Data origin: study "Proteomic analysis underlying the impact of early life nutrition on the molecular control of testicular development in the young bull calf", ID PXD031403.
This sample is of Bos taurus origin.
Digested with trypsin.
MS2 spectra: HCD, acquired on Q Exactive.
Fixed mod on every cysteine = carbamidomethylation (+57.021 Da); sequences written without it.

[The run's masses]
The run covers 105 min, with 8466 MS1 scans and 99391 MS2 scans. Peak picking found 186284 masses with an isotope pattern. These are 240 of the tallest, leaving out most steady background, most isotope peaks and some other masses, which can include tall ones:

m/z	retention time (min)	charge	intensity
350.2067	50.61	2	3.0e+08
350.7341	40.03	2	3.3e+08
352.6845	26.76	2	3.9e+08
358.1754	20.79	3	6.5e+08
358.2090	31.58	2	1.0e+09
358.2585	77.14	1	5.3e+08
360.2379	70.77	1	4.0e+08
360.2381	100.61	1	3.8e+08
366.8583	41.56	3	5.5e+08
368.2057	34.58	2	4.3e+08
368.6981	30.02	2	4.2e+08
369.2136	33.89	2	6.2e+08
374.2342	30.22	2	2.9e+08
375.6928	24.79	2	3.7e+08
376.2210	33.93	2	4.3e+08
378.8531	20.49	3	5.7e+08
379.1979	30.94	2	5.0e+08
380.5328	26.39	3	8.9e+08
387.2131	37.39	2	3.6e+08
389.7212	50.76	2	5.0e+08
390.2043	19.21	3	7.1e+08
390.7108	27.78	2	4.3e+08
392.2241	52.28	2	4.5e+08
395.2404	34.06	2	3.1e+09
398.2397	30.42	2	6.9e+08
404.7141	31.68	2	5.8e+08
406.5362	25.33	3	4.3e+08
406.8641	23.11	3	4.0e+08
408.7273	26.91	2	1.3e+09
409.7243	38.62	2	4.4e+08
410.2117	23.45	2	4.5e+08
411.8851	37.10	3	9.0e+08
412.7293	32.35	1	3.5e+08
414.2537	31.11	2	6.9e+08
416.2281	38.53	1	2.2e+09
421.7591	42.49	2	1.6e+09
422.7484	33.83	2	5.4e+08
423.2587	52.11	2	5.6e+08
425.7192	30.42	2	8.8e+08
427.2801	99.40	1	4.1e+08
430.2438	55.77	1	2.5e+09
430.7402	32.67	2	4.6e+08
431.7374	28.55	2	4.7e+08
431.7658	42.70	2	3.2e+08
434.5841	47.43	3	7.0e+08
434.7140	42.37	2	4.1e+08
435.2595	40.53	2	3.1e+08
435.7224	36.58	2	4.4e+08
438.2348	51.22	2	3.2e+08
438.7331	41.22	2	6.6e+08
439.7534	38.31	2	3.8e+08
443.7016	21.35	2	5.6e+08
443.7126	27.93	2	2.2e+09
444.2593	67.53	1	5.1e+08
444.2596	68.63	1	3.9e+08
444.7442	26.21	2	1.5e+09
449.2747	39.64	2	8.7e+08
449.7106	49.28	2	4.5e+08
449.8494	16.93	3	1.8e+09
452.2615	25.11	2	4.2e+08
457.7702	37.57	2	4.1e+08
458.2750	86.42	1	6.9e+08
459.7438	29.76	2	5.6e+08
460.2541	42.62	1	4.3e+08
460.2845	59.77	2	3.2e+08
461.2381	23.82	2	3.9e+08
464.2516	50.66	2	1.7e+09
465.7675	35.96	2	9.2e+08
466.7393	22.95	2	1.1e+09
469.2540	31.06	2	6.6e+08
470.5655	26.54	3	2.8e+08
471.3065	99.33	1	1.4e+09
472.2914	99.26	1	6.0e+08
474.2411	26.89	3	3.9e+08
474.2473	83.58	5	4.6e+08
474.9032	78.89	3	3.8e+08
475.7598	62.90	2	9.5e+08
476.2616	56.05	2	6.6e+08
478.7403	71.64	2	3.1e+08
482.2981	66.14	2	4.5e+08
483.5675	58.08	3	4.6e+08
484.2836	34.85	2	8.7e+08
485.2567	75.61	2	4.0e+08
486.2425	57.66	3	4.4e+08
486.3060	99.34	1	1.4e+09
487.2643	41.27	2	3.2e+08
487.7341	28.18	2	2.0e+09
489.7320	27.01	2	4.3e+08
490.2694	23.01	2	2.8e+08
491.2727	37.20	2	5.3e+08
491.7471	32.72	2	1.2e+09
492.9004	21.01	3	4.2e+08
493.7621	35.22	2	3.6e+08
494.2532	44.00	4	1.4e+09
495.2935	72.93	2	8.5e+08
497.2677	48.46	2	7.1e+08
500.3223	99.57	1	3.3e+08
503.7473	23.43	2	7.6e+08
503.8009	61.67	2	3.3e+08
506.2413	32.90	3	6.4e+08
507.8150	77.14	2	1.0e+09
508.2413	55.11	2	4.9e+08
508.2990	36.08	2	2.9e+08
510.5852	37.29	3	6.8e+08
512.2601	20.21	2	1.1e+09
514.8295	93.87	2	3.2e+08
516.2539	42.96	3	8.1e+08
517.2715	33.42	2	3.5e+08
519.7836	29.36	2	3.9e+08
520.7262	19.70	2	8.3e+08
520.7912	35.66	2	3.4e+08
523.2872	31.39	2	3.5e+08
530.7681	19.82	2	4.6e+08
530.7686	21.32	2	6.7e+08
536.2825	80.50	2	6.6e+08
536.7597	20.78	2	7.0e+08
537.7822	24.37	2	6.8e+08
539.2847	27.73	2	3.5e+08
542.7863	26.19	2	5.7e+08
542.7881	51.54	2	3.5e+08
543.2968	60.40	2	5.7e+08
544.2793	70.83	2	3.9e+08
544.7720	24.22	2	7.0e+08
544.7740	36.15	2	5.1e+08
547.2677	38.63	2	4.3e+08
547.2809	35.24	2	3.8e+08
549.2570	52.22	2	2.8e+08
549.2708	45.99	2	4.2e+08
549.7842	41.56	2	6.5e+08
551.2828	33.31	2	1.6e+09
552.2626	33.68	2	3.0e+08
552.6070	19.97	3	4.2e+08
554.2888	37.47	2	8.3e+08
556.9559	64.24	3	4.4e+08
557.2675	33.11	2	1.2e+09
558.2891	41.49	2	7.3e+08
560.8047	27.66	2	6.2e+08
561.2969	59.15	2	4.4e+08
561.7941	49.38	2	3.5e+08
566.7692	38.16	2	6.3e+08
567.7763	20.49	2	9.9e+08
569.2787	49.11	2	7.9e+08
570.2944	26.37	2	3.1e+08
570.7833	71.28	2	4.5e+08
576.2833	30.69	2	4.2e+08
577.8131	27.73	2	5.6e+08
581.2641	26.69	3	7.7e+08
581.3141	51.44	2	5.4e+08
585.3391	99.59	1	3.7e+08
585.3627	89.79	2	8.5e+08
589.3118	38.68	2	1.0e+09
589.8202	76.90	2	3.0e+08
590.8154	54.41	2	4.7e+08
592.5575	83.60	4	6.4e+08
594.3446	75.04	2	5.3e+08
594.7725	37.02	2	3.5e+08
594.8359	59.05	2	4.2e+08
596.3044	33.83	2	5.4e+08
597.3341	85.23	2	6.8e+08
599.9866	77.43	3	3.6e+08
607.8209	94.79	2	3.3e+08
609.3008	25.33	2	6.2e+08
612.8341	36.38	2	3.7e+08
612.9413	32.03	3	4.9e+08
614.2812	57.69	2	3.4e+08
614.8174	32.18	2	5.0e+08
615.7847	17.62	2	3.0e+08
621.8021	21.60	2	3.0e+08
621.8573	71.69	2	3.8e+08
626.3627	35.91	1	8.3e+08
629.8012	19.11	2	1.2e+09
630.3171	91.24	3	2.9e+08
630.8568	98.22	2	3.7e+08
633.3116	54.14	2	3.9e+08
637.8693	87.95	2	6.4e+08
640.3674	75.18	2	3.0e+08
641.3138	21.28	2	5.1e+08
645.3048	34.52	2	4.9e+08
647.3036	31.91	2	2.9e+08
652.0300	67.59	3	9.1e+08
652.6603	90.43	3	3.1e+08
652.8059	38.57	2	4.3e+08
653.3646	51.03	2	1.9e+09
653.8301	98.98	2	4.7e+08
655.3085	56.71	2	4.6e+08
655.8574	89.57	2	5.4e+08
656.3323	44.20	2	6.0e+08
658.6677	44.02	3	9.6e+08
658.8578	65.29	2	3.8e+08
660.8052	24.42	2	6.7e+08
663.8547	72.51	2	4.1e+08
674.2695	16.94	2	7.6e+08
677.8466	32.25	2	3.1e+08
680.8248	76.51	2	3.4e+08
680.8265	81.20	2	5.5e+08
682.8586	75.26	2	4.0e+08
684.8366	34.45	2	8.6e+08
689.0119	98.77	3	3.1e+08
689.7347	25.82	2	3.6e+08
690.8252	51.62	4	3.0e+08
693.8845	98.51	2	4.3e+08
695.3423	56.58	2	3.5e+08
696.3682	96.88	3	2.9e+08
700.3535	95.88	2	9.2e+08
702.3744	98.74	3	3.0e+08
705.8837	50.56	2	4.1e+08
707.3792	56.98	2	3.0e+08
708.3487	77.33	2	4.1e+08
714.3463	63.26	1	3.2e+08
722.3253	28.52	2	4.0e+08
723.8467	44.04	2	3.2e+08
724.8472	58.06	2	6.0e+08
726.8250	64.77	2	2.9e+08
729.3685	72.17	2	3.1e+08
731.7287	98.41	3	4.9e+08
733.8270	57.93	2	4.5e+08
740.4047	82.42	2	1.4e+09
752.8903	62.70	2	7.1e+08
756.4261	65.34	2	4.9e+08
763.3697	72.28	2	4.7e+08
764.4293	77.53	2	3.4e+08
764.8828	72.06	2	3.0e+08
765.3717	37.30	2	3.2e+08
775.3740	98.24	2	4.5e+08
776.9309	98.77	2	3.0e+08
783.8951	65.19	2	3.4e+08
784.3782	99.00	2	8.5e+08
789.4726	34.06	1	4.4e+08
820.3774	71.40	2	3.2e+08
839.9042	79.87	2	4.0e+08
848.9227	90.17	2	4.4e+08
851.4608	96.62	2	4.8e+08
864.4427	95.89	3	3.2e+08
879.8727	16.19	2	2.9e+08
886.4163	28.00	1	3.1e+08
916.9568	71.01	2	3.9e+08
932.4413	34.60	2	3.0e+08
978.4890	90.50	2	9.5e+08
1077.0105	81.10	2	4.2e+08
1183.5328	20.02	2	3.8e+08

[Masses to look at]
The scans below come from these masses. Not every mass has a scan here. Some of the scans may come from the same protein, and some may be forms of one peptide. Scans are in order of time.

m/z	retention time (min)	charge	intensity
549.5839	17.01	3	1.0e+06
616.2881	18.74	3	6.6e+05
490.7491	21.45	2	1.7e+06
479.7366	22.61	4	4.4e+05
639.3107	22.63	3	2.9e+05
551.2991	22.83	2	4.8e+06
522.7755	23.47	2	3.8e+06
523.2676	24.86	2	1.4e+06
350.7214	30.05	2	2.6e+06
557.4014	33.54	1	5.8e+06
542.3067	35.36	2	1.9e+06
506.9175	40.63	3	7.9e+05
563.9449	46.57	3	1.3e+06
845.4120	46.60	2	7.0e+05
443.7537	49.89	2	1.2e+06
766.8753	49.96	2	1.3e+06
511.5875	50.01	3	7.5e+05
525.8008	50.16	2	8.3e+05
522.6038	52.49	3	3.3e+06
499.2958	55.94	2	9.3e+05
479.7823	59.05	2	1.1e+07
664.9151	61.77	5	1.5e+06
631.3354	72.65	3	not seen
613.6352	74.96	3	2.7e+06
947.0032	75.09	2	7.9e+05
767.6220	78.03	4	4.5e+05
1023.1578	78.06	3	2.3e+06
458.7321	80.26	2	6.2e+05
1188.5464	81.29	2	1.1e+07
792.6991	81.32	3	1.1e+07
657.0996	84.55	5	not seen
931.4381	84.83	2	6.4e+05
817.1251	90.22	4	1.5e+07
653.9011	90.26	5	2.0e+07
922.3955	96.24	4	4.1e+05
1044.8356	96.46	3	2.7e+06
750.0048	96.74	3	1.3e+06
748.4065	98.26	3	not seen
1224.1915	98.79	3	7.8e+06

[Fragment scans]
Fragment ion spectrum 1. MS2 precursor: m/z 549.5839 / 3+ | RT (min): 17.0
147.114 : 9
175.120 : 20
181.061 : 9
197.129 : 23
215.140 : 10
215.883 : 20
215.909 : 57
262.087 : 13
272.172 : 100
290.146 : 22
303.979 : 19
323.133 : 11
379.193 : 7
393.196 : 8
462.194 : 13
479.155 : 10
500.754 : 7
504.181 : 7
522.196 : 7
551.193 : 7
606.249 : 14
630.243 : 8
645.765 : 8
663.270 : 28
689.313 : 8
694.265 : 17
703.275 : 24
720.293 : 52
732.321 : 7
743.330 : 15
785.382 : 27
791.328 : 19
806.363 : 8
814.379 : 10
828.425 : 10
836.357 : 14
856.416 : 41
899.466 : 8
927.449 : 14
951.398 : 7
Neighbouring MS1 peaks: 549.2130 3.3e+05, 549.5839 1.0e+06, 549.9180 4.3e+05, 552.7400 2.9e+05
Fragment ions: 175.120 is y1, 290.146 is y2, 462.194 is y4, 606.249 is y6, 663.270 is y7, 720.293 is y8, 791.328 is y9, 785.382 is b7, 393.196 is b7++, 856.416 is b8, 927.449 is b9, 323.133 is y7-H2O++, 828.425 is a8, 899.466 is a9
Likeliest peptide: LAERDEAAAGGGSGDDR [confident, 99%]

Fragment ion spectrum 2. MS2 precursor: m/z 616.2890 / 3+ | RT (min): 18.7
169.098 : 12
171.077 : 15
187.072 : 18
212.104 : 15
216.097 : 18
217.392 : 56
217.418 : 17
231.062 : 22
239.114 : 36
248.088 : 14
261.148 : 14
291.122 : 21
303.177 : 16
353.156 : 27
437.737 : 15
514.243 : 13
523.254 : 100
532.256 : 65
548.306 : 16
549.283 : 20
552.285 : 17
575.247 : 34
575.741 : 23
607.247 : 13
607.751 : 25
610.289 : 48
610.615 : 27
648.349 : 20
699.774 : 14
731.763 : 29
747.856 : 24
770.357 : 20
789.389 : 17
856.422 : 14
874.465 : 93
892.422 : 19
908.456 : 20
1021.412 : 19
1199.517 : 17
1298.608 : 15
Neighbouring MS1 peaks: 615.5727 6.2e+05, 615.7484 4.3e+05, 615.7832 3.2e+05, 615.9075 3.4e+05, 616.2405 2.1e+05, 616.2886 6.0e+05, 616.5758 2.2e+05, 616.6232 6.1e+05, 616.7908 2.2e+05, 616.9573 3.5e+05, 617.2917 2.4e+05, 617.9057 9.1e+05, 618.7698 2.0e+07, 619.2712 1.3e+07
Fragment ions: 532.256 is y4, 770.357 is y6, 1199.517 is y10, 747.856 is y13++, 239.114 is b2, 353.156 is b3, 549.283 is b5, 648.349 is b6, 892.422 is b8, 514.243 is y4-H2O, 610.289 is p-H2O+++, 610.615 is p-NH3+++
Likeliest peptide: HTNPVVEN(+0.98)GQTHPCQK [probable, 85%]

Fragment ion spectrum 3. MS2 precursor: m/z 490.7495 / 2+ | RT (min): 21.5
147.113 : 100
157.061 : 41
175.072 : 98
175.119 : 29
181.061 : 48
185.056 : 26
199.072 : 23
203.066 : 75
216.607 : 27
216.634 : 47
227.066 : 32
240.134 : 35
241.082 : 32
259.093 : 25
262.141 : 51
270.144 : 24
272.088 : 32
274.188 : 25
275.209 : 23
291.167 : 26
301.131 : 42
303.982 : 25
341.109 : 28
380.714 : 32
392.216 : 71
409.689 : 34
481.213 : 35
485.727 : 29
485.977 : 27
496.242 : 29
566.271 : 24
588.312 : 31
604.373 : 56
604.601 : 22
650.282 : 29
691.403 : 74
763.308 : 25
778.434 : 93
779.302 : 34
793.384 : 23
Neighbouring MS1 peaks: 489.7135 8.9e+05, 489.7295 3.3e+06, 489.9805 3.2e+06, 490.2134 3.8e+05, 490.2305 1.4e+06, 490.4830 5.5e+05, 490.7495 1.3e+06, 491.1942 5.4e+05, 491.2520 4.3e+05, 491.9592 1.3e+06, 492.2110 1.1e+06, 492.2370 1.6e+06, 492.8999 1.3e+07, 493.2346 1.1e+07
Fragment ions: 147.113 is y1, 291.167 is y3, 392.216 is y4, 604.373 is y6, 691.403 is y7, 778.434 is y8, 203.066 is b2, 380.714 is y8-H2O++, 185.056 is b2-H2O, 272.088 is b3-H2O, 175.072 is a2
Likeliest peptide: DSSSIVTSGK [confident, 99%]

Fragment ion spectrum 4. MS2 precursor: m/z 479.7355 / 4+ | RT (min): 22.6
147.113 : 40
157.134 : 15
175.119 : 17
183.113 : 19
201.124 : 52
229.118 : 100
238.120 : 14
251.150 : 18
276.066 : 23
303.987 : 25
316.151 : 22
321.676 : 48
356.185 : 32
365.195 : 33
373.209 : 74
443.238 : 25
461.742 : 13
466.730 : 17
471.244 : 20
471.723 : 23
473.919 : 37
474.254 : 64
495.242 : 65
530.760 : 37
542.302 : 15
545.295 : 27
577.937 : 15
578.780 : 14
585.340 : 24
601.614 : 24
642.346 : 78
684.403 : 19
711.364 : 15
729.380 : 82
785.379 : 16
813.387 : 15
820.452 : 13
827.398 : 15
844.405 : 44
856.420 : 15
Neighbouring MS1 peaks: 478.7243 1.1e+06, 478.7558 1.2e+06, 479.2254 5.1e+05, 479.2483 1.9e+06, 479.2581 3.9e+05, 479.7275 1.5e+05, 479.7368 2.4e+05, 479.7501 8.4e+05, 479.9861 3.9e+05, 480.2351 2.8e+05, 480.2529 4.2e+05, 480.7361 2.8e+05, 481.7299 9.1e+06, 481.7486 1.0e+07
Against scan 1, the neutral mass is about 269.18 Da heavier. Shared peaks include that scan's b7, b8 and y1.
Fragment ions: 175.119 is y1, 466.730 is y9++, 495.242 is y10++, 530.760 is y11++, 577.937 is y17+++, 601.614 is y18+++, 785.379 is b7, 856.420 is b8, 542.302 is y4-NH3, 157.134 is a2
Likeliest peptide: LAERDEAAAGGGSGDDRLR [probable, 90%]

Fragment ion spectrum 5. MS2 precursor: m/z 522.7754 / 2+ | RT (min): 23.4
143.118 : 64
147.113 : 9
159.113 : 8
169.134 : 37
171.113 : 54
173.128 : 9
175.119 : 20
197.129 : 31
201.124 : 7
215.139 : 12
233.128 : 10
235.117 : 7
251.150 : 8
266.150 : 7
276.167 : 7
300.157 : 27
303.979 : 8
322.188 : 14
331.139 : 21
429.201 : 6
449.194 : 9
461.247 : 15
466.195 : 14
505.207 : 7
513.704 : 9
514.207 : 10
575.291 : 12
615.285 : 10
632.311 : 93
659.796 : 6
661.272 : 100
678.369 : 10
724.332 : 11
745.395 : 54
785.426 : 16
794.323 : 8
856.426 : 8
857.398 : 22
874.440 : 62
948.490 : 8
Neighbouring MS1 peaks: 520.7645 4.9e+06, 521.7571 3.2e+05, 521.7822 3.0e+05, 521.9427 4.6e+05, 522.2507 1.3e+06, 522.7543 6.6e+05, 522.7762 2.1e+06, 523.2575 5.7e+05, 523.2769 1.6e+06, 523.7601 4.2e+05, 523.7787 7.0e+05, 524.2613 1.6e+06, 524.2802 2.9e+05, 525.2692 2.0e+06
Fragment ions: 175.119 is y1, 276.167 is y2, 461.247 is y4, 575.291 is y5, 632.311 is y6, 745.395 is y7, 874.440 is y8, 171.113 is b2, 300.157 is b3, 615.285 is y6-NH3, 856.426 is y8-H2O, 143.118 is a2
Likeliest peptide: AVELGNGQTR [confident, 99%]

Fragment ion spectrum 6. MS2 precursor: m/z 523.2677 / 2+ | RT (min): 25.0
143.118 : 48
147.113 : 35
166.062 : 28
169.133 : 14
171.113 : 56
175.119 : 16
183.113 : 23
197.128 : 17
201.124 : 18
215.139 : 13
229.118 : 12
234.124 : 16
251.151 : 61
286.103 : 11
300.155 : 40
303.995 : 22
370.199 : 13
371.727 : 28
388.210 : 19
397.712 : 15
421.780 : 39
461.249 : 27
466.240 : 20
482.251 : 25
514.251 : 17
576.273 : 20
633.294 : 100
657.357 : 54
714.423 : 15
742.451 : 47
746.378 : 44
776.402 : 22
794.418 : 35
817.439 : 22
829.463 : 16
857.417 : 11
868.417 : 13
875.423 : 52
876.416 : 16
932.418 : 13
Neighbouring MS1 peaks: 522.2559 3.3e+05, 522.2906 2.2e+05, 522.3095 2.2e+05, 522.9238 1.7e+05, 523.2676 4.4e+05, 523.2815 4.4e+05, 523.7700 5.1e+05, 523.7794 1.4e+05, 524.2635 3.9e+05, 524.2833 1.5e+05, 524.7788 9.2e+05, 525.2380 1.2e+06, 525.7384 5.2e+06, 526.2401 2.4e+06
Against scan 5, the neutral mass is about 0.98 Da heavier. Shared peaks include scan 5's b2, b3, y1 and y4. Moved by the same mass: that scan's y5 to 576.273, y6 to 633.294, y7 to 746.378, y8 to 875.423.
Fragment ions: 175.119 is y1, 461.249 is y4, 576.273 is y5, 633.294 is y6, 746.378 is y7, 875.423 is y8, 171.113 is b2, 300.155 is b3, 857.417 is y8-H2O, 143.118 is a2
Likeliest peptide: AVELGN(+0.98)GQTR [confident, 98%]

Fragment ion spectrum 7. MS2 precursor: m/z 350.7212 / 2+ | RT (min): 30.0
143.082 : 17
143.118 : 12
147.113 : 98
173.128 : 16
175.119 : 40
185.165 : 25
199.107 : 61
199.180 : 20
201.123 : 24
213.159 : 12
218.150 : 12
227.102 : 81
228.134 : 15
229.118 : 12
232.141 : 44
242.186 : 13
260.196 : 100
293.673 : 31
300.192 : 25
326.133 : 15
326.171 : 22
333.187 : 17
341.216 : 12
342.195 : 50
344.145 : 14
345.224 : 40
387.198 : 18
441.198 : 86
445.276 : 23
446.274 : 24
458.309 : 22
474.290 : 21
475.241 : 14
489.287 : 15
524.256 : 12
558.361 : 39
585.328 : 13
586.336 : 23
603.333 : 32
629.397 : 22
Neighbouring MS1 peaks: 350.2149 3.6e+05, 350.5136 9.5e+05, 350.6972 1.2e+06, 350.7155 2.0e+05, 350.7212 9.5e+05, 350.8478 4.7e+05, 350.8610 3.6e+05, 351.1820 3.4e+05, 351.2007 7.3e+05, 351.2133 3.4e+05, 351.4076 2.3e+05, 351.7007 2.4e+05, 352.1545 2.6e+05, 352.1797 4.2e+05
Fragment ions: 147.113 is y1, 218.150 is y2, 445.276 is y4, 558.361 is y5, 629.397 is y6, 143.082 is b2, 201.123 is y2-NH3
Likeliest peptide: AAINLAK [confident, 99%]

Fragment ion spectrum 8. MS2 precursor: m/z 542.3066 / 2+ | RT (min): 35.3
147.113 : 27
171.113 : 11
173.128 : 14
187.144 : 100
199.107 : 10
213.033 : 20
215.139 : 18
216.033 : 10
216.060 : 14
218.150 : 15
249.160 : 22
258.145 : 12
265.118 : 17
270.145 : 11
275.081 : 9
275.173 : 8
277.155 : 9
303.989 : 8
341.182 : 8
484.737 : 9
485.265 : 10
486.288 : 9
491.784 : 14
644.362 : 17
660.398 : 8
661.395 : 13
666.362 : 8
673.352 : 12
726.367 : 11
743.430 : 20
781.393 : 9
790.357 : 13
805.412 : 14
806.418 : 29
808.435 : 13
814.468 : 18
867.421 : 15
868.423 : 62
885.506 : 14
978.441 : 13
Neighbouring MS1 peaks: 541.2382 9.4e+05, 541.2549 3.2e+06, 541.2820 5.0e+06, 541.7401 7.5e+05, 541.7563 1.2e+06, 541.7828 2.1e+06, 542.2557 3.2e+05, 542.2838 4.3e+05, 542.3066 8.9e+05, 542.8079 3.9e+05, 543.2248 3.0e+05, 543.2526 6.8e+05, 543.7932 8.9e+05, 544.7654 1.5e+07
Fragment ions: 147.113 is y1, 644.362 is y6, 743.430 is y7, 814.468 is y8, 885.506 is y9, 491.784 is y10++, 199.107 is b2, 270.145 is b3, 341.182 is b4, 258.145 is y2-H2O, 485.265 is y4-NH3, 171.113 is a2
Likeliest peptide: TPAAVAAP(+15.99)IEK [possible, 55%]

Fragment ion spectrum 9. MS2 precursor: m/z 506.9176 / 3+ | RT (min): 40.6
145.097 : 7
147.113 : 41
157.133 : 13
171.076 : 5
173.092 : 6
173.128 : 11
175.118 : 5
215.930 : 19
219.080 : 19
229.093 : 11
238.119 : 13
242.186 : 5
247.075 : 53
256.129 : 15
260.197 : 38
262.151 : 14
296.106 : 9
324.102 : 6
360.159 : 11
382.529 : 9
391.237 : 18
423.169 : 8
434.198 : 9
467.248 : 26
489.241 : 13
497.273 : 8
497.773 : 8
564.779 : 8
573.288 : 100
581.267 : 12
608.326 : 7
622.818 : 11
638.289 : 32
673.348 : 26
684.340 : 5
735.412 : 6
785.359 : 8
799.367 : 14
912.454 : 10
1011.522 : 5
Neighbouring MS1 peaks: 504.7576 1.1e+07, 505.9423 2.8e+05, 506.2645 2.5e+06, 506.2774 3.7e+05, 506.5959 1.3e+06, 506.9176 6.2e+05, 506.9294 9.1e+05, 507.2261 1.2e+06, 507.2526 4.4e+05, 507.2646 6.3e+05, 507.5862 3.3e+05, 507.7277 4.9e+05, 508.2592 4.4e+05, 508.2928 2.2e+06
Fragment ions: 147.113 is y1, 799.367 is y7, 912.454 is y8, 1011.522 is y9, 638.289 is y5-NH3, 157.133 is a2
Likeliest peptide: ALCYVISGQDQHK [probable, 90%]
Likely interfering peptide: GGNFGFGDSR/2 at m/z 507.23, with 175.118 is y1, 229.093 is b3, 262.151 is y2, 434.198 is y4, 581.267 is y5, 785.359 is y7

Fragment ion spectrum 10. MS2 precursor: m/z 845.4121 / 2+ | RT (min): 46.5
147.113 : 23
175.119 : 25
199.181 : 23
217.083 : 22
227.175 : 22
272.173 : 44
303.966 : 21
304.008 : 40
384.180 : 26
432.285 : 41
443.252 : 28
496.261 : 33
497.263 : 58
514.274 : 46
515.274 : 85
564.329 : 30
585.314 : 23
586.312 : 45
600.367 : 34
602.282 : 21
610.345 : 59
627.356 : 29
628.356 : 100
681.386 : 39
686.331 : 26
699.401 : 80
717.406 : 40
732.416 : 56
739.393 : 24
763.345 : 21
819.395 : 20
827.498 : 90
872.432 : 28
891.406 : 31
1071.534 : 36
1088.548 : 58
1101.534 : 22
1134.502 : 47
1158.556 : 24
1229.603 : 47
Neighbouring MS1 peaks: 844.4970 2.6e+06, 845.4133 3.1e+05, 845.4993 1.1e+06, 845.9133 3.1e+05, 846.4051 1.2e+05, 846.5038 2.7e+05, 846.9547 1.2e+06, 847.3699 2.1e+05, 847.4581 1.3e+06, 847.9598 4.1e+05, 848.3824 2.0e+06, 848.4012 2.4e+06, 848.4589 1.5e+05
Fragment ions: 175.119 is y1, 272.173 is y2, 763.345 is y6, 891.406 is y7, 1134.502 is y9, 227.175 is b2, 443.252 is b4, 199.181 is a2
Likeliest peptide: LLSELDQQNTEM(+15.99)PR [confident, 99%]

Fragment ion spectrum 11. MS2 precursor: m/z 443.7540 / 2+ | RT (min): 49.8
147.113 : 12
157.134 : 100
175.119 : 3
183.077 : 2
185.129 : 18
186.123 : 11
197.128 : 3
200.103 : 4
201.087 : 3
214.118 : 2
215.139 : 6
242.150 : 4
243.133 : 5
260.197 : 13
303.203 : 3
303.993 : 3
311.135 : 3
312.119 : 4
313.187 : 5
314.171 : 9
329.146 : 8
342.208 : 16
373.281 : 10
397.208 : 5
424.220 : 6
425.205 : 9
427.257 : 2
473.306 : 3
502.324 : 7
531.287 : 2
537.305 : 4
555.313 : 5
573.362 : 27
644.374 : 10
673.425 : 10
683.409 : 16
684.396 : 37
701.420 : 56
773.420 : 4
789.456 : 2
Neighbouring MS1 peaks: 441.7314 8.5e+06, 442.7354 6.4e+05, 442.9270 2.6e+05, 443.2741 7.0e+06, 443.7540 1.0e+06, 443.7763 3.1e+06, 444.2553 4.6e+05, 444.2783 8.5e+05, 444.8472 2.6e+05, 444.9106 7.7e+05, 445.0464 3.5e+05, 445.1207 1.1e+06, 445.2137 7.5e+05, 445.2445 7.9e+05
Fragment ions: 175.119 is y1, 531.287 is y4, 644.374 is y5, 773.420 is y6, 243.133 is b2, 314.171 is y5-NH3++, 215.139 is a2
Likeliest peptide: LEIENLR [probable, 85%]
Likely interfering peptide: NVSIGIVGK/2 at m/z 443.77, with 147.113 is y1, 214.118 is b2, 303.203 is y3, 473.306 is y5, 673.425 is y7, 683.409 is b7

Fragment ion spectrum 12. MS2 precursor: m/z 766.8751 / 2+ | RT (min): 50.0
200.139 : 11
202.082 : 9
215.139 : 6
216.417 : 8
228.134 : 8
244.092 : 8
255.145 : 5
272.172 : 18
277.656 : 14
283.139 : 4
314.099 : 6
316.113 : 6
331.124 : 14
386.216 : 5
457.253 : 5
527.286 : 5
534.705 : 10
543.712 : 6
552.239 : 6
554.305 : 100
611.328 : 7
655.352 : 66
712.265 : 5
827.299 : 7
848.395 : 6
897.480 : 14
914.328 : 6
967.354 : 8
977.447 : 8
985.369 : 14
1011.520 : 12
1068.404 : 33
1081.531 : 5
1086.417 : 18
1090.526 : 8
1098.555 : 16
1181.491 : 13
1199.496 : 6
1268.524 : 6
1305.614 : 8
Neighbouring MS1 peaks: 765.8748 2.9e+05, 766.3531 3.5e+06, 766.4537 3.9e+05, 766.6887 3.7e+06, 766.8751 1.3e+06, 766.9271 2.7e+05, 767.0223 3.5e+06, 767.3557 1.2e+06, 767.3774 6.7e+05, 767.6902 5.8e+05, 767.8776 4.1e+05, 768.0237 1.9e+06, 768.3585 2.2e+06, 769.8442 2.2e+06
Fragment ions: 848.395 is y7, 977.447 is y8, 1090.526 is y9, 1305.614 is y11, 228.134 is b2, 200.139 is a2
Likeliest peptide: NLSQLESEEEQVK [probable, 90%]
Likely interfering peptide: DAEVHCDSATISNELTPANPR/3 at m/z 766.35, with 272.172 is y2, 316.113 is b3, 386.216 is y3, 457.253 is y4, 552.239 is b5, 554.305 is y5, 655.352 is y6, 827.299 is b7, 897.480 is y8, 914.328 is b8, 985.369 is b9, 1011.520 is y9, 1086.417 is b10, 1098.555 is y10, 1199.496 is b11

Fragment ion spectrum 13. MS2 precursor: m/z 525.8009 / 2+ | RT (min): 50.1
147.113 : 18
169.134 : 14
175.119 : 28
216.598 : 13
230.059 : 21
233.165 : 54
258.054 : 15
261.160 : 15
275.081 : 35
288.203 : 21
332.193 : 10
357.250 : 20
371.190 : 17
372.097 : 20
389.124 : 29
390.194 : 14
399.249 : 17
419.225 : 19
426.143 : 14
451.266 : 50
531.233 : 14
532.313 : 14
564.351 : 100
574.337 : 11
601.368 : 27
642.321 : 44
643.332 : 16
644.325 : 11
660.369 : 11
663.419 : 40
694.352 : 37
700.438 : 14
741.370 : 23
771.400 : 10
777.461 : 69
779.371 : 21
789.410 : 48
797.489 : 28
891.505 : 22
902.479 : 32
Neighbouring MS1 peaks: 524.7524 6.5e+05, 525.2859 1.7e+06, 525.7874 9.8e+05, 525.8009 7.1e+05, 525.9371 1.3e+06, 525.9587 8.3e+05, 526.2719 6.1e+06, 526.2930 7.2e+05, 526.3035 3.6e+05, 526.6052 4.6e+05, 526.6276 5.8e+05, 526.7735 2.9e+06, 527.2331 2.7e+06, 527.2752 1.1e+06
Fragment ions: 147.113 is y1, 357.250 is y3, 694.352 is b6
Likeliest peptide: RDPLPDPLK [probable, 90%]
Likely interfering peptide: CNNVLYIR/2 at m/z 526.27, with 175.119 is y1, 275.081 is b2, 288.203 is y2, 389.124 is b3, 451.266 is y3, 564.351 is y4, 663.419 is y5, 777.461 is y6, 891.505 is y7

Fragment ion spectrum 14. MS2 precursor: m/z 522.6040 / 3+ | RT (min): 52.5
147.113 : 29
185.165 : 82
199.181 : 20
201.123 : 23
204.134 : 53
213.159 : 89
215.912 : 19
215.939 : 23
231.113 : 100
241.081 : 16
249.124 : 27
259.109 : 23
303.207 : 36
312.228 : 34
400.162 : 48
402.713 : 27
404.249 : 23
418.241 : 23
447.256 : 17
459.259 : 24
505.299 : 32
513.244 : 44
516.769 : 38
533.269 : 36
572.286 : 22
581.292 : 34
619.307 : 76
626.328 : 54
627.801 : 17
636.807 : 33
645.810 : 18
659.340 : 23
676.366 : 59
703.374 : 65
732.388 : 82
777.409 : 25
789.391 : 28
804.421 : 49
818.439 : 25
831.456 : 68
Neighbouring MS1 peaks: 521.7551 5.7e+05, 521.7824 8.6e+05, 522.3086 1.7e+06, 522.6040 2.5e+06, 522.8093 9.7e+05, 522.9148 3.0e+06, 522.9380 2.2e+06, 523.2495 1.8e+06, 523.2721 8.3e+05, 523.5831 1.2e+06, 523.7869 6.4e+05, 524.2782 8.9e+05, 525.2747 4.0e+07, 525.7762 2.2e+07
Fragment ions: 147.113 is y1, 204.134 is y2, 303.207 is y3, 404.249 is y4, 505.299 is y5, 676.366 is y7, 777.409 is y8, 400.162 is b3, 513.244 is b4, 626.328 is b5, 789.391 is b6, 659.340 is y7-NH3
Likeliest peptide: FDHILYTGNTTVGK [confident, 99%]
Likely interfering peptide: EFEEDLTGIDDRK/3 at m/z 522.91, with 418.241 is y3, 533.269 is y4, 703.374 is y6, 804.421 is y7

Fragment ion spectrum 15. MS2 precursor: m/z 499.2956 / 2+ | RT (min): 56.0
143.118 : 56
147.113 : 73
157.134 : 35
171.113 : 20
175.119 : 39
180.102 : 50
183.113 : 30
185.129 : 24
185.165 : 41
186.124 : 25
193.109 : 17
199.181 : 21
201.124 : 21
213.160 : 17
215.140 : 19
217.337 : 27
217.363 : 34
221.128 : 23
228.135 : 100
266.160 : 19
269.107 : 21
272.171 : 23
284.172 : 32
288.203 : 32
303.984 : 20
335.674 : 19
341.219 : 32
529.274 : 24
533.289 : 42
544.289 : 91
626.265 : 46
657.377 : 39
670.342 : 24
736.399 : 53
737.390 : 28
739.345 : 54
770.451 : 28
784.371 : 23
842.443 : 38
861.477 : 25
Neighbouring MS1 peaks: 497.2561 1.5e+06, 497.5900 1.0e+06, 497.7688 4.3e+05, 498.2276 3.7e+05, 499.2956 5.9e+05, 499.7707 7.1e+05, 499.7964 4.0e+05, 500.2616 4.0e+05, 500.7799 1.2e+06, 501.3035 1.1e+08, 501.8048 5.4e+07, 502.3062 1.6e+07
Fragment ions: 147.113 is y1, 284.172 is y2, 544.289 is y4, 657.377 is y5, 770.451 is y6, 228.135 is b2, 341.219 is b3, 266.160 is y2-H2O
Likeliest peptide: LNLLPYHK [confident, 99%]

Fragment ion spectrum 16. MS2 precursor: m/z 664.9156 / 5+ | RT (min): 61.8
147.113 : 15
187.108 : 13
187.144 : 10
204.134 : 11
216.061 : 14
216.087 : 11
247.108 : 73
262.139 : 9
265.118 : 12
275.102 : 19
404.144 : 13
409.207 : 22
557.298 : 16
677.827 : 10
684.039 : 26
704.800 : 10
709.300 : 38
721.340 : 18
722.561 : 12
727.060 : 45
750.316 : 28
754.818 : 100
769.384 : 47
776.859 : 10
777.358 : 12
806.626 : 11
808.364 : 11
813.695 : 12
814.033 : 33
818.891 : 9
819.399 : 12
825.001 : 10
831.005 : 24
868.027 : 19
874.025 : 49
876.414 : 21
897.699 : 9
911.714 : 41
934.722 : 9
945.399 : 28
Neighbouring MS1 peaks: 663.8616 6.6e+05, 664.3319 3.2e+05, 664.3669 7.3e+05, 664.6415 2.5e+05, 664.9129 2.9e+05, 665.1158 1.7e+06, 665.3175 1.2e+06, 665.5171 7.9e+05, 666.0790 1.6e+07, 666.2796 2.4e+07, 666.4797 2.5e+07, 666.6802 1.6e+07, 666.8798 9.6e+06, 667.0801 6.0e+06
Fragment ions: 147.113 is y1, 204.134 is y2, 677.827 is y11++, 721.340 is y12++, 813.695 is y21+++, 769.384 is b7, 818.891 is b15++, 876.414 is b16++, 187.108 is y2-NH3, 776.859 is y13-NH3++, 777.358 is y13-NH3++ isotope, 814.033 is y21+++ isotope, 819.399 is b15++ isotope
Likeliest peptide: VVRPDSDLGERPAEDN(+0.98)QSFQYDHEAFLGK [likely, 70%]

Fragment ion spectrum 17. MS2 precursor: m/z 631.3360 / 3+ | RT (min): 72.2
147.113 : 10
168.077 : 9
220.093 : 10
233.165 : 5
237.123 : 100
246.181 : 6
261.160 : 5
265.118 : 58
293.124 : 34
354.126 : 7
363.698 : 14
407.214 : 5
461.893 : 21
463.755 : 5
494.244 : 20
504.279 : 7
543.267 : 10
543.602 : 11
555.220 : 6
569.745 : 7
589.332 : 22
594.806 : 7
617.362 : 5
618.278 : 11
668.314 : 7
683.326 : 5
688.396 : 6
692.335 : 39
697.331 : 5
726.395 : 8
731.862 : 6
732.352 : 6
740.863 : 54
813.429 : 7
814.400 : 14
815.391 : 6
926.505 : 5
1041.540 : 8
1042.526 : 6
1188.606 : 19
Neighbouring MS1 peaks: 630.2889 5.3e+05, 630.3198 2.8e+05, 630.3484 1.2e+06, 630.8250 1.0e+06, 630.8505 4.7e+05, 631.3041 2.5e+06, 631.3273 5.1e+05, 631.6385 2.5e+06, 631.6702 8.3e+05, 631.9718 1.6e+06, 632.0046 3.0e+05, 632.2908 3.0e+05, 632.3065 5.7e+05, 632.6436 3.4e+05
Fragment ions: none made
Likeliest peptide: none found

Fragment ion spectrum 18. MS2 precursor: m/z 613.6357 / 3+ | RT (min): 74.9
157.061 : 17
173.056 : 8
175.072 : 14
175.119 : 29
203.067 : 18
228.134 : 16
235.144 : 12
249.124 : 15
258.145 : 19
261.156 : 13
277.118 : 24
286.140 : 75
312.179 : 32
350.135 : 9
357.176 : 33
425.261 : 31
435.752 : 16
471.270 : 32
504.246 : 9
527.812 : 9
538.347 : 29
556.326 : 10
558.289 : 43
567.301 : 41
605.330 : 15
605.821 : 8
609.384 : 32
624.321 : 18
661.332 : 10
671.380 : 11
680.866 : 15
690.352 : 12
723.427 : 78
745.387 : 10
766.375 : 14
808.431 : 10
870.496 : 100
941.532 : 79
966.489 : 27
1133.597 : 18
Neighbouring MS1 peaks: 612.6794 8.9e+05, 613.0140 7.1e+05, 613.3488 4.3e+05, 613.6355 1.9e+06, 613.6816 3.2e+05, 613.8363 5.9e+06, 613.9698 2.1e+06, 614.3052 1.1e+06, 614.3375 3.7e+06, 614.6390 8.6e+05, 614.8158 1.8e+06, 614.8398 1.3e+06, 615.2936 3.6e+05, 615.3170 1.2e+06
Fragment ions: 261.156 is y2, 558.289 is y5, 671.380 is y6, 808.431 is y7, 1133.597 is y10, 567.301 is y10++, 624.321 is y11++, 680.866 is y12++, 745.387 is y13++, 203.067 is b2, 350.135 is b3, 175.072 is a2, 357.176 is internal ELN, 504.246 is internal FELN
Likeliest peptide: SDFELNPDLHLPAENK [confident, 99%]

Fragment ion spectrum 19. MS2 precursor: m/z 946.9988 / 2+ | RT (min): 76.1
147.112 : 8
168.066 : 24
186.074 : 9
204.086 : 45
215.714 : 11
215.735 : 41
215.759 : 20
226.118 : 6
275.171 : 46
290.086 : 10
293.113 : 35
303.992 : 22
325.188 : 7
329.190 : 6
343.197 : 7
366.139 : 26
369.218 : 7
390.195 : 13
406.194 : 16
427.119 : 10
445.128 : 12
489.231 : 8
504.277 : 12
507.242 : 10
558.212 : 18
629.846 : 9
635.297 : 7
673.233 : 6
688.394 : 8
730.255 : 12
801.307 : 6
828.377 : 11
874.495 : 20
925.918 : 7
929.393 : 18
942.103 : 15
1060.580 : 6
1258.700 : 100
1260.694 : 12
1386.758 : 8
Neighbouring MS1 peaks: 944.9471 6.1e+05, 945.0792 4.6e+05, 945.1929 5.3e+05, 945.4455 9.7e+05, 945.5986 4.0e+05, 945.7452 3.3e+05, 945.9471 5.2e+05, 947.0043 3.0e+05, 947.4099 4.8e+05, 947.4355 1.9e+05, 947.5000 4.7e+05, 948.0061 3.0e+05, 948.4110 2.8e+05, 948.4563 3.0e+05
Fragment ions: 147.112 is y1, 504.277 is y5, 688.394 is y7, 874.495 is y9, 1060.580 is y11, 1258.700 is y13, 629.846 is y13++, 1386.758 is y14, 293.113 is b2, 406.194 is b3, 507.242 is b4, 635.297 is b5, 489.231 is b4-H2O, 325.188 is internal LTQ-H2O, 343.197 is internal LTQ
Likeliest peptide: YELTQPTSVSVALGQTAK [confident, 99%]

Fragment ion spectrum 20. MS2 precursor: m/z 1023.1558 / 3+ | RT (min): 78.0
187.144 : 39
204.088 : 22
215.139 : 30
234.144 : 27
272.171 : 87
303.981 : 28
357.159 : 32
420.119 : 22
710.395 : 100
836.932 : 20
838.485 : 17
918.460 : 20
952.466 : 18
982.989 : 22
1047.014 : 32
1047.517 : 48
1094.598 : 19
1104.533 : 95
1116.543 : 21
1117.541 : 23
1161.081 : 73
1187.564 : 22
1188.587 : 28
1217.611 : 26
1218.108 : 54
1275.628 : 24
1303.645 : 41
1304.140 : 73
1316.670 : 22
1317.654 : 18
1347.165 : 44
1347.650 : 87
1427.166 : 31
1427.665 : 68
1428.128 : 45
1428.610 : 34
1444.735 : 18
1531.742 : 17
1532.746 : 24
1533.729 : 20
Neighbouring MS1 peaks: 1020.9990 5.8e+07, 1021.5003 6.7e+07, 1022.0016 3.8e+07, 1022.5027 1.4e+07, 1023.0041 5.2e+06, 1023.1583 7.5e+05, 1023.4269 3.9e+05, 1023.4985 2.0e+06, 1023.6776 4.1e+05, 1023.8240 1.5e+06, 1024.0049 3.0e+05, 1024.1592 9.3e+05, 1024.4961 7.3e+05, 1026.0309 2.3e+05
Fragment ions: 710.395 is y7, 838.485 is y8, 1094.598 is y10, 836.932 is y14++, 918.460 is y15++, 1047.014 is y17++, 1104.533 is y18++, 1161.081 is y19++, 1217.611 is y20++, 1303.645 is y22++, 1347.165 is y23++, 1427.166 is y24++, 215.139 is b2, 357.159 is b3-H2O, 187.144 is a2, 420.119 is internal CSGD, 1047.517 is y17++ isotope, 1218.108 is y20++ isotope, 1304.140 is y22++ isotope, 1427.665 is y24++ isotope
Likeliest peptide: ITCSGDLLDEQYTQWYQQKPGQGPVR [probable, 90%]

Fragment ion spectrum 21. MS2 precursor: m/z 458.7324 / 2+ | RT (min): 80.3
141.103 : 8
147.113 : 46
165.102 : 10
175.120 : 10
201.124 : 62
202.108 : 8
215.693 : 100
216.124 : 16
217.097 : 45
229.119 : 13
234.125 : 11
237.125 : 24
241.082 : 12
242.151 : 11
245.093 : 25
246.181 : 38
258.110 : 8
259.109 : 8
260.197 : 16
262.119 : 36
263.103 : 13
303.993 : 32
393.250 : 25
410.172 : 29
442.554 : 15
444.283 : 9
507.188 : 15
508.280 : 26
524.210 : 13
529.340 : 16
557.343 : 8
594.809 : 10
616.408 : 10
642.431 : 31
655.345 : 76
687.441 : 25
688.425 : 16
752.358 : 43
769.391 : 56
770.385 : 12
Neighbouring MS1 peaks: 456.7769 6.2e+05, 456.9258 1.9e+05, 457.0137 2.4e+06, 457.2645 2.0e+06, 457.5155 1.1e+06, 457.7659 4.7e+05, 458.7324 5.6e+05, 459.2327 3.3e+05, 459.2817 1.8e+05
Fragment ions: 147.113 is y1, 246.181 is y2, 393.250 is y3, 508.280 is y4, 655.345 is y5, 769.391 is y6, 262.119 is b2, 524.210 is b4, 752.358 is y6-NH3, 245.093 is b2-NH3, 507.188 is b4-NH3, 234.125 is a2, 263.103 is internal FD, 410.172 is internal FDF
Likeliest peptide: FNFDFVK [confident, 99%]

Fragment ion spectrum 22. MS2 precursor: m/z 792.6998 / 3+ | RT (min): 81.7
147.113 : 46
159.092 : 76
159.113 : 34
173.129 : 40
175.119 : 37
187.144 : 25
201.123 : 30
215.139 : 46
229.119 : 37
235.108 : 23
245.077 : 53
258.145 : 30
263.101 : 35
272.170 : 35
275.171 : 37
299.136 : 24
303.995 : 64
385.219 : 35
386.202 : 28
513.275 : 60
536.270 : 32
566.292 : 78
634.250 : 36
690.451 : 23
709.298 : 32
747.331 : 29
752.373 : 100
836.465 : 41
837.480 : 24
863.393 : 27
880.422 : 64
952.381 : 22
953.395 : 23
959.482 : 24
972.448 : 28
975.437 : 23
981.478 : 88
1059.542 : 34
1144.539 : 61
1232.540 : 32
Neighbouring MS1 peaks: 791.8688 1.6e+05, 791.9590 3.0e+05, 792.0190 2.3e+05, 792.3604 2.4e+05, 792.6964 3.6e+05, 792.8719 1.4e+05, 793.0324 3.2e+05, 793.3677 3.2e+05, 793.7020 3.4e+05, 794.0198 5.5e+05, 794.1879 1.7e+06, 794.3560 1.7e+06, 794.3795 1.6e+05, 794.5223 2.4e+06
Fragment ions: 147.113 is y1, 275.171 is y2, 566.292 is y4, 752.373 is y5, 880.422 is y6, 981.478 is y7, 1144.539 is y8, 215.139 is b2, 634.250 is b6, 747.331 is b7, 975.437 is b9, 1232.540 is b11, 258.145 is y2-NH3, 385.219 is y3-H2O, 386.202 is y3-NH3, 863.393 is y6-NH3, 187.144 is a2, 201.123 is internal DL-CO, 229.119 is internal DL, 245.077 is internal DE, 159.092 is immonium W
Likeliest peptide: ITCSGDLLDEQYTQWYQQK [confident, 99%]

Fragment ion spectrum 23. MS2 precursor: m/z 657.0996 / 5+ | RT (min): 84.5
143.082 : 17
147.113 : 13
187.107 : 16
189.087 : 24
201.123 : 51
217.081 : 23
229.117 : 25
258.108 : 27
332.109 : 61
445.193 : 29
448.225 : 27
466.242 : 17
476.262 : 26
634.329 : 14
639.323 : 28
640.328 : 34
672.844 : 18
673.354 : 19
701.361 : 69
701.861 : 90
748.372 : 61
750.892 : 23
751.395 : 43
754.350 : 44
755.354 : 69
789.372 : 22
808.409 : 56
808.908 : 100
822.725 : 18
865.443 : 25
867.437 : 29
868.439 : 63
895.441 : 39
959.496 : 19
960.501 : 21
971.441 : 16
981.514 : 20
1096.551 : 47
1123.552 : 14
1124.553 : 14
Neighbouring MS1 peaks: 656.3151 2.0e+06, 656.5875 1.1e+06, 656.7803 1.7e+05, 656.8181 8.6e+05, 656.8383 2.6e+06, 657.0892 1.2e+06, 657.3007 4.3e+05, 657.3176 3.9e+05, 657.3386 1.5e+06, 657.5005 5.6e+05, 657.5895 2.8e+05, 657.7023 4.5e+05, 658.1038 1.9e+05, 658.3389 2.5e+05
Fragment ions: 147.113 is y1, 822.725 is y20+++, 143.082 is b2, 258.108 is b3
Likeliest peptide: AADLDSDQTATREEFTAFLHPEEFEHM(+15.99)K [possible, 60%]
Likely interfering peptide: SEDLLDYGPFR/2 at m/z 656.31, with 217.081 is b2, 332.109 is b3, 445.193 is b4, 476.262 is y4, 639.323 is y5, 754.350 is y6, 867.437 is y7

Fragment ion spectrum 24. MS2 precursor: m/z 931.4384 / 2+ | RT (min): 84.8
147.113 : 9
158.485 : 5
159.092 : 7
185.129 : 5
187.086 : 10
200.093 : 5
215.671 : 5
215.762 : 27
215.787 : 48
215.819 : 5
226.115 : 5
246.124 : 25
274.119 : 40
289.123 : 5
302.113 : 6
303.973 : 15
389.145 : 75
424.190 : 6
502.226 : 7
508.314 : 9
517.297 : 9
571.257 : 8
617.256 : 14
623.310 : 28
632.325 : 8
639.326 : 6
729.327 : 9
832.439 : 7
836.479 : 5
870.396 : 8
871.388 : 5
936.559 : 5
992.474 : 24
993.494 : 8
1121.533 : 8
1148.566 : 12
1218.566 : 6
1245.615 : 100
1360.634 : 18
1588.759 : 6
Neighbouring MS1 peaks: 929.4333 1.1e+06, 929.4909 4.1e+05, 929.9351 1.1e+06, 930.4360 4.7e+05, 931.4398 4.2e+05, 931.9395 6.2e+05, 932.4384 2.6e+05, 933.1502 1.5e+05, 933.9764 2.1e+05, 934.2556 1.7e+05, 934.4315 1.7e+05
Fragment ions: 147.113 is y1, 517.297 is y4, 632.325 is y5, 832.439 is y7, 992.474 is y8, 1148.566 is y10, 1245.615 is y11, 623.310 is y11++, 1360.634 is y12, 1588.759 is y14, 274.119 is b2, 389.145 is b3, 502.226 is b4, 617.256 is b5, 870.396 is b8, 246.124 is a2, 302.113 is internal WD, 159.092 is immonium W
Likeliest peptide: SWDIDPGVCSLDEQLK [confident, 99%]

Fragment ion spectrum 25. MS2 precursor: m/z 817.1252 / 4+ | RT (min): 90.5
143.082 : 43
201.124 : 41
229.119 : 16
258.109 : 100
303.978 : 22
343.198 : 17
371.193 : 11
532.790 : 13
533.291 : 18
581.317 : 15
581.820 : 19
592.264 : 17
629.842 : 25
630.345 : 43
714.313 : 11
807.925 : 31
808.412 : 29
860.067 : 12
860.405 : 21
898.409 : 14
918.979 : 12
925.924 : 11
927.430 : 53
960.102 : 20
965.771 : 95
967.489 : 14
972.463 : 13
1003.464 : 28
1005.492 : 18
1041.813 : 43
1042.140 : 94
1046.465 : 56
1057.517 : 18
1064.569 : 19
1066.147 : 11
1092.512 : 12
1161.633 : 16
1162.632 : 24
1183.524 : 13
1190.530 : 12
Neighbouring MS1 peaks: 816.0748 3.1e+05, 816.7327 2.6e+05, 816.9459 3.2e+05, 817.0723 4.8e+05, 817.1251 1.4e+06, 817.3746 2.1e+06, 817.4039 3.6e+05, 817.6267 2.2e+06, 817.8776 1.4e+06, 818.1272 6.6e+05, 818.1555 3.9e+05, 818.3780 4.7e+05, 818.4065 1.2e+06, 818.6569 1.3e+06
Fragment ions: 1046.465 is y8, 1183.524 is y9, 592.264 is y9++, 860.067 is y21+++, 898.409 is y22+++, 927.430 is y23+++, 965.771 is y24+++, 1003.464 is y25+++, 1041.813 is y26+++, 143.082 is b2, 258.109 is b3, 371.193 is b4, 343.198 is a4, 201.124 is internal DL-CO, 229.119 is internal DL, 860.405 is y21+++ isotope, 1042.140 is y26+++ isotope
Likeliest peptide: AADLDSDQTATREEFTAFLHPEEFEHMK [probable, 90%]

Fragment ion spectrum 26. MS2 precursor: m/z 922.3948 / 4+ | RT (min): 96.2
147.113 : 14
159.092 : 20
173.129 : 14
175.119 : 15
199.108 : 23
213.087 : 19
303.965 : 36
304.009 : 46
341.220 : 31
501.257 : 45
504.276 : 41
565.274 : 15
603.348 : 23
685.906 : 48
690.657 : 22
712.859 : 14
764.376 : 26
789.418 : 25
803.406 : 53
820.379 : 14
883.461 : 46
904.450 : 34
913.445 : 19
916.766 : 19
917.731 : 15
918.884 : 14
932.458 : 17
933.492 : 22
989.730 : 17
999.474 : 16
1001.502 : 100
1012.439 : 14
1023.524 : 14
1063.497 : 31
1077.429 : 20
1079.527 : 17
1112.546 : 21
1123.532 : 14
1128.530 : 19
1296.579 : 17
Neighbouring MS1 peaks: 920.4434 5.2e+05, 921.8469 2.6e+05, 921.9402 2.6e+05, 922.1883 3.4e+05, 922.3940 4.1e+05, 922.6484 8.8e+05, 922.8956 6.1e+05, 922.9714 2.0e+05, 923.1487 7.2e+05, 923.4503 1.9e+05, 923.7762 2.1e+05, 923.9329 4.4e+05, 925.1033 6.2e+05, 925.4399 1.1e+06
Fragment ions: 175.119 is y1, 504.276 is y4, 603.348 is y5, 789.418 is y6, 904.450 is y7, 1001.502 is y8, 501.257 is y8++, 1112.546 is y9-H2O, 1296.579 is y22-H2O++, 159.092 is immonium W
Likeliest peptide: NGDGFVDQDEYIADM(+15.99)FSHEESGPEPDWVLSER [possible, 60%]

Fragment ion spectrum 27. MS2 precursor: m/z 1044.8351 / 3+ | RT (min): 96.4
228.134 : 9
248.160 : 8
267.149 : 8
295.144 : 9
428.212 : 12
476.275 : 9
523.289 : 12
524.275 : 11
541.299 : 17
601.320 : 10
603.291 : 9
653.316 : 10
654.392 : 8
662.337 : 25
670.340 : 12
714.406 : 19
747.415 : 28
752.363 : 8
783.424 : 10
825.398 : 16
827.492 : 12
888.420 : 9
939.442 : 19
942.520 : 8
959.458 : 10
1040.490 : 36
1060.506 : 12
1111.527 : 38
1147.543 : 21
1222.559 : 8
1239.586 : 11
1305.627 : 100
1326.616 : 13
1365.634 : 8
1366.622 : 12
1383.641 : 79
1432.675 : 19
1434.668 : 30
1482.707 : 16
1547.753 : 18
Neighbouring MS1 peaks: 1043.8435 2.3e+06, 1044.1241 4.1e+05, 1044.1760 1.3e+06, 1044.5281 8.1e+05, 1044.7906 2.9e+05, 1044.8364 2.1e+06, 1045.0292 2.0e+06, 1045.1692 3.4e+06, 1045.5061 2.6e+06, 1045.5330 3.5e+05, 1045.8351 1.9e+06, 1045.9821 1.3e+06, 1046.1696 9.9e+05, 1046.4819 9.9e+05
Fragment ions: 248.160 is y2, 476.275 is y4, 662.337 is y6, 825.398 is y7, 939.442 is y8, 1040.490 is y9, 1111.527 is y10, 1239.586 is y11, 1326.616 is y12, 1383.641 is y13, 1482.707 is y14, 601.320 is b5, 714.406 is b6, 827.492 is b7, 942.520 is b8, 752.363 is b12++, 1222.559 is y11-NH3, 1365.634 is y13-H2O, 1366.622 is y13-NH3, 1434.668 is b25-NH3++
Likeliest peptide: LTKEEILDNWNM(+15.99)FVGSQATNYGEDLTK [confident, 99%]

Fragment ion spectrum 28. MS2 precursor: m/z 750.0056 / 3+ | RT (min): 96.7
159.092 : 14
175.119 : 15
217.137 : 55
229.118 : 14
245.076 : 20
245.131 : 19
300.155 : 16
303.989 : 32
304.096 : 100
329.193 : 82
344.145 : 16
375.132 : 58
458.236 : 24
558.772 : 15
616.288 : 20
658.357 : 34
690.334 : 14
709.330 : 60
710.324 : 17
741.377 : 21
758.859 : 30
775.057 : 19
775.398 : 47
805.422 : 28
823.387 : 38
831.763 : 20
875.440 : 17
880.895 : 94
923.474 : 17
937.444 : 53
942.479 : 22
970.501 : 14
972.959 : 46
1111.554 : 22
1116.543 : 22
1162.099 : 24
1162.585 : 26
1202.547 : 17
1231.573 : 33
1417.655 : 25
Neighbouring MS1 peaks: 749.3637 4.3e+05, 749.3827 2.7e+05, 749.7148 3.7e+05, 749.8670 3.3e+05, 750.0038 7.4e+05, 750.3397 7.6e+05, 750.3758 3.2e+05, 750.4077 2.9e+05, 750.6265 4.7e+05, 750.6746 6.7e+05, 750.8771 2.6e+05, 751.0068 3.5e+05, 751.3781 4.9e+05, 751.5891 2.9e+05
Fragment ions: 175.119 is y1, 329.193 is y3, 458.236 is y4, 658.357 is y6, 805.422 is y7, 942.479 is y8, 1116.543 is y10, 558.772 is y10++, 1231.573 is y11, 616.288 is y11++, 1417.655 is y12, 709.330 is y12++, 758.859 is y13++, 823.387 is y14++, 880.895 is y15++, 937.444 is y16++, 972.959 is y17++, 304.096 is b3, 375.132 is b4, 229.118 is internal LD, 245.076 is internal DE, 300.155 is internal ALD, 344.145 is internal DEV, 159.092 is immonium W
Likeliest peptide: DGMALDEVWDSSHFSLEPGR [confident, 99%]

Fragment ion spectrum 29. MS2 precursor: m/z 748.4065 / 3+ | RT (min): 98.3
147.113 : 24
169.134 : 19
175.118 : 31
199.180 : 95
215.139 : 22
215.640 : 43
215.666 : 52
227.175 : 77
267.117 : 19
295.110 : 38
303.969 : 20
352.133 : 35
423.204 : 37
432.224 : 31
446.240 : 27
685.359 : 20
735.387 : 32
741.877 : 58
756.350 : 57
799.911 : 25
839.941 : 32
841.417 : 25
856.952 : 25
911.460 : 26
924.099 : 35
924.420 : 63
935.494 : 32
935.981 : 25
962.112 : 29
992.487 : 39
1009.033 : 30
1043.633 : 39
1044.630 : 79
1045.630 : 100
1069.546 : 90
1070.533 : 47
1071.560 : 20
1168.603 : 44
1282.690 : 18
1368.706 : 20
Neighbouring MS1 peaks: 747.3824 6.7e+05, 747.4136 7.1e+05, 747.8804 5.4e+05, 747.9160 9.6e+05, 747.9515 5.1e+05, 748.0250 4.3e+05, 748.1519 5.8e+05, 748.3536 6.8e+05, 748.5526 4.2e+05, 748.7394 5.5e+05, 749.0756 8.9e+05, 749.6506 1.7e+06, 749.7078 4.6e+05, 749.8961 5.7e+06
Fragment ions: 175.118 is y1, 911.460 is y8, 1069.546 is y10, 1168.603 is y11, 1368.706 is y13, 735.387 is y14++, 799.911 is y15++, 935.494 is y18++, 1009.033 is y19++, 227.175 is b2, 199.180 is a2
Likeliest peptide: ILFSALETSLVGTSGHDLINR [probable, 90%]

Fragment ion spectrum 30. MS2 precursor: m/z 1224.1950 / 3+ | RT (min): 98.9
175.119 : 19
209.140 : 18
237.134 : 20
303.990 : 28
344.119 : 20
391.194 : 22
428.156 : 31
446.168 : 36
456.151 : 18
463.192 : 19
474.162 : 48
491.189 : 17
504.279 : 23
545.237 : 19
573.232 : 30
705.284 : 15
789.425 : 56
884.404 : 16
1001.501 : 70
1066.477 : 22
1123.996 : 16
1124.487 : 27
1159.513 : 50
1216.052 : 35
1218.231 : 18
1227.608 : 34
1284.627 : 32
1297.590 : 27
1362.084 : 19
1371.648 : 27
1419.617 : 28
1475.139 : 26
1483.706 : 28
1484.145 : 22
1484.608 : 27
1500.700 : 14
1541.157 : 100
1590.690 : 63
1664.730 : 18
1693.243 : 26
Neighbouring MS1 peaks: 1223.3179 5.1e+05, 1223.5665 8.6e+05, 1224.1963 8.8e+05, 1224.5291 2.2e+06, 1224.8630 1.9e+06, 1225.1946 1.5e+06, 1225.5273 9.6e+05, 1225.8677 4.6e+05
Fragment ions: 175.119 is y1, 391.194 is y3, 504.279 is y4, 789.425 is y6, 1001.501 is y8, 1227.608 is y10, 1284.627 is y11, 1371.648 is y12, 1500.700 is y13, 1066.477 is y18++, 1123.996 is y19++, 1159.513 is y20++, 1216.052 is y21++, 1297.590 is y22++, 1362.084 is y23++, 1419.617 is y24++, 1541.157 is y26++, 1590.690 is y27++, 344.119 is b4, 491.189 is b5, 705.284 is b7, 1475.139 is y25-NH3++, 474.162 is b5-NH3, 573.232 is b6-NH3, 463.192 is a5
Likeliest peptide: NGDGFVDQDEYIADMFSHEESGPEPDWVLSER [confident, 99%]

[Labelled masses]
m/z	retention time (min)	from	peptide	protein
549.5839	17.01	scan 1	LAERDEAAAGGGSGDDR	MAP1S
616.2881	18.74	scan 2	HTNPVVEN(+0.98)GQTHPCQK	TNPO3
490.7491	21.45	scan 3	DSSSIVTSGK	EML3
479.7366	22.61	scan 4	LAERDEAAAGGGSGDDRLR	MAP1S
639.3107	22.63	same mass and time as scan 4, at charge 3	LAERDEAAAGGGSGDDRLR	MAP1S
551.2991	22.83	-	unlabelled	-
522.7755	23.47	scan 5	AVELGNGQTR	FAH
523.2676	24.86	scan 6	AVELGN(+0.98)GQTR	FAH
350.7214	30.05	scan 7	AAINLAK	GPR107
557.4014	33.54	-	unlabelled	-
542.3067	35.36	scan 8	TPAAVAAP(+15.99)IEK (uncertain)	CLIP1, if the peptide is right
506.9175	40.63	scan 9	ALCYVISGQDQHK	MAP1S
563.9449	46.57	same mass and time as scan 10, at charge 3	LLSELDQQNTEM(+15.99)PR	STAU1
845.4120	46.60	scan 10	LLSELDQQNTEM(+15.99)PR	STAU1
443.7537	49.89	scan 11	LEIENLR	CLIP1
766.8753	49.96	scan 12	NLSQLESEEEQVK	USP40
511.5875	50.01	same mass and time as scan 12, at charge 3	NLSQLESEEEQVK	USP40
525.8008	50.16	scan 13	RDPLPDPLK	MAP1S
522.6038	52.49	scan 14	FDHILYTGNTTVGK	ALDH3A2
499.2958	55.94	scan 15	LNLLPYHK	NRDC
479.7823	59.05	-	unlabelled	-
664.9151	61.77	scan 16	VVRPDSDLGERPAEDN(+0.98)QSFQYDHEAFLGK (uncertain)	RCN1, if the peptide is right
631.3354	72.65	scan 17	unlabelled	-
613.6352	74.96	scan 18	SDFELNPDLHLPAENK	NRDC
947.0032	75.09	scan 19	YELTQPTSVSVALGQTAK	Ig-like domain-containing protein (A0AAA9SGJ8)
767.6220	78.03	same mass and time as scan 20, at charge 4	ITCSGDLLDEQYTQWYQQKPGQGPVR	Ig-like domain-containing protein (A0AAA9SGJ8)
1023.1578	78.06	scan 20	ITCSGDLLDEQYTQWYQQKPGQGPVR	Ig-like domain-containing protein (A0AAA9SGJ8)
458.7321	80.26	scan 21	FNFDFVK	USP40
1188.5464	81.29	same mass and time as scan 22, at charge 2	ITCSGDLLDEQYTQWYQQK	Ig-like domain-containing protein (A0AAA9SGJ8)
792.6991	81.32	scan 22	ITCSGDLLDEQYTQWYQQK	Ig-like domain-containing protein (A0AAA9SGJ8)
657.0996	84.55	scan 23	AADLDSDQTATREEFTAFLHPEEFEHM(+15.99)K (uncertain)	RCN1, if the peptide is right
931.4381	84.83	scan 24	SWDIDPGVCSLDEQLK	MAP1S
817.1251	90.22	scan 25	AADLDSDQTATREEFTAFLHPEEFEHMK	RCN1
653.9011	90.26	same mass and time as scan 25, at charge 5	AADLDSDQTATREEFTAFLHPEEFEHMK	RCN1
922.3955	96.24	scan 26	NGDGFVDQDEYIADM(+15.99)FSHEESGPEPDWVLSER (uncertain)	RCN1, if the peptide is right
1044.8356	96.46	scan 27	LTKEEILDNWNM(+15.99)FVGSQATNYGEDLTK	RCN1
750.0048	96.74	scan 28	DGMALDEVWDSSHFSLEPGR	OBSL1
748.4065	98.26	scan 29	ILFSALETSLVGTSGHDLINR	USP40
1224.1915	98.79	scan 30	NGDGFVDQDEYIADMFSHEESGPEPDWVLSER	RCN1

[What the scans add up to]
- Scans 1, 4, 9, 13 and 24: 5 peptides of Microtubule-associated protein 1S (MAP1S, A6QQ70). These scans cover residues 44-59, 308-326, 828-836 and 980-992 of its 1066 residues.
- Scans 12, 21 and 29: 3 peptides of Ubiquitin carboxyl-terminal hydrolase 40 (USP40, A0A3Q1LLS6). These scans cover residues 139-159, 248-254 and 755-767 of its 1286 residues.
- Scans 15 and 18: 2 peptides of Nardilysin (NRDC, A0A3Q1LY70). These scans cover residues 726-741 and 1221-1228 of its 1231 residues.
- Scans 19, 20 and 22: 3 peptides of Ig-like domain-containing protein (A0AAA9SGJ8). These scans cover residues 2-45 of its 103 residues.
- Scans 25, 27 and 30: 3 peptides of Reticulocalbin-1 (RCN1, G3N2L2). These scans cover residues 177-204, 218-249 and 300-326 of its 331 residues. Scans 16, 23 and 26 may belong here too.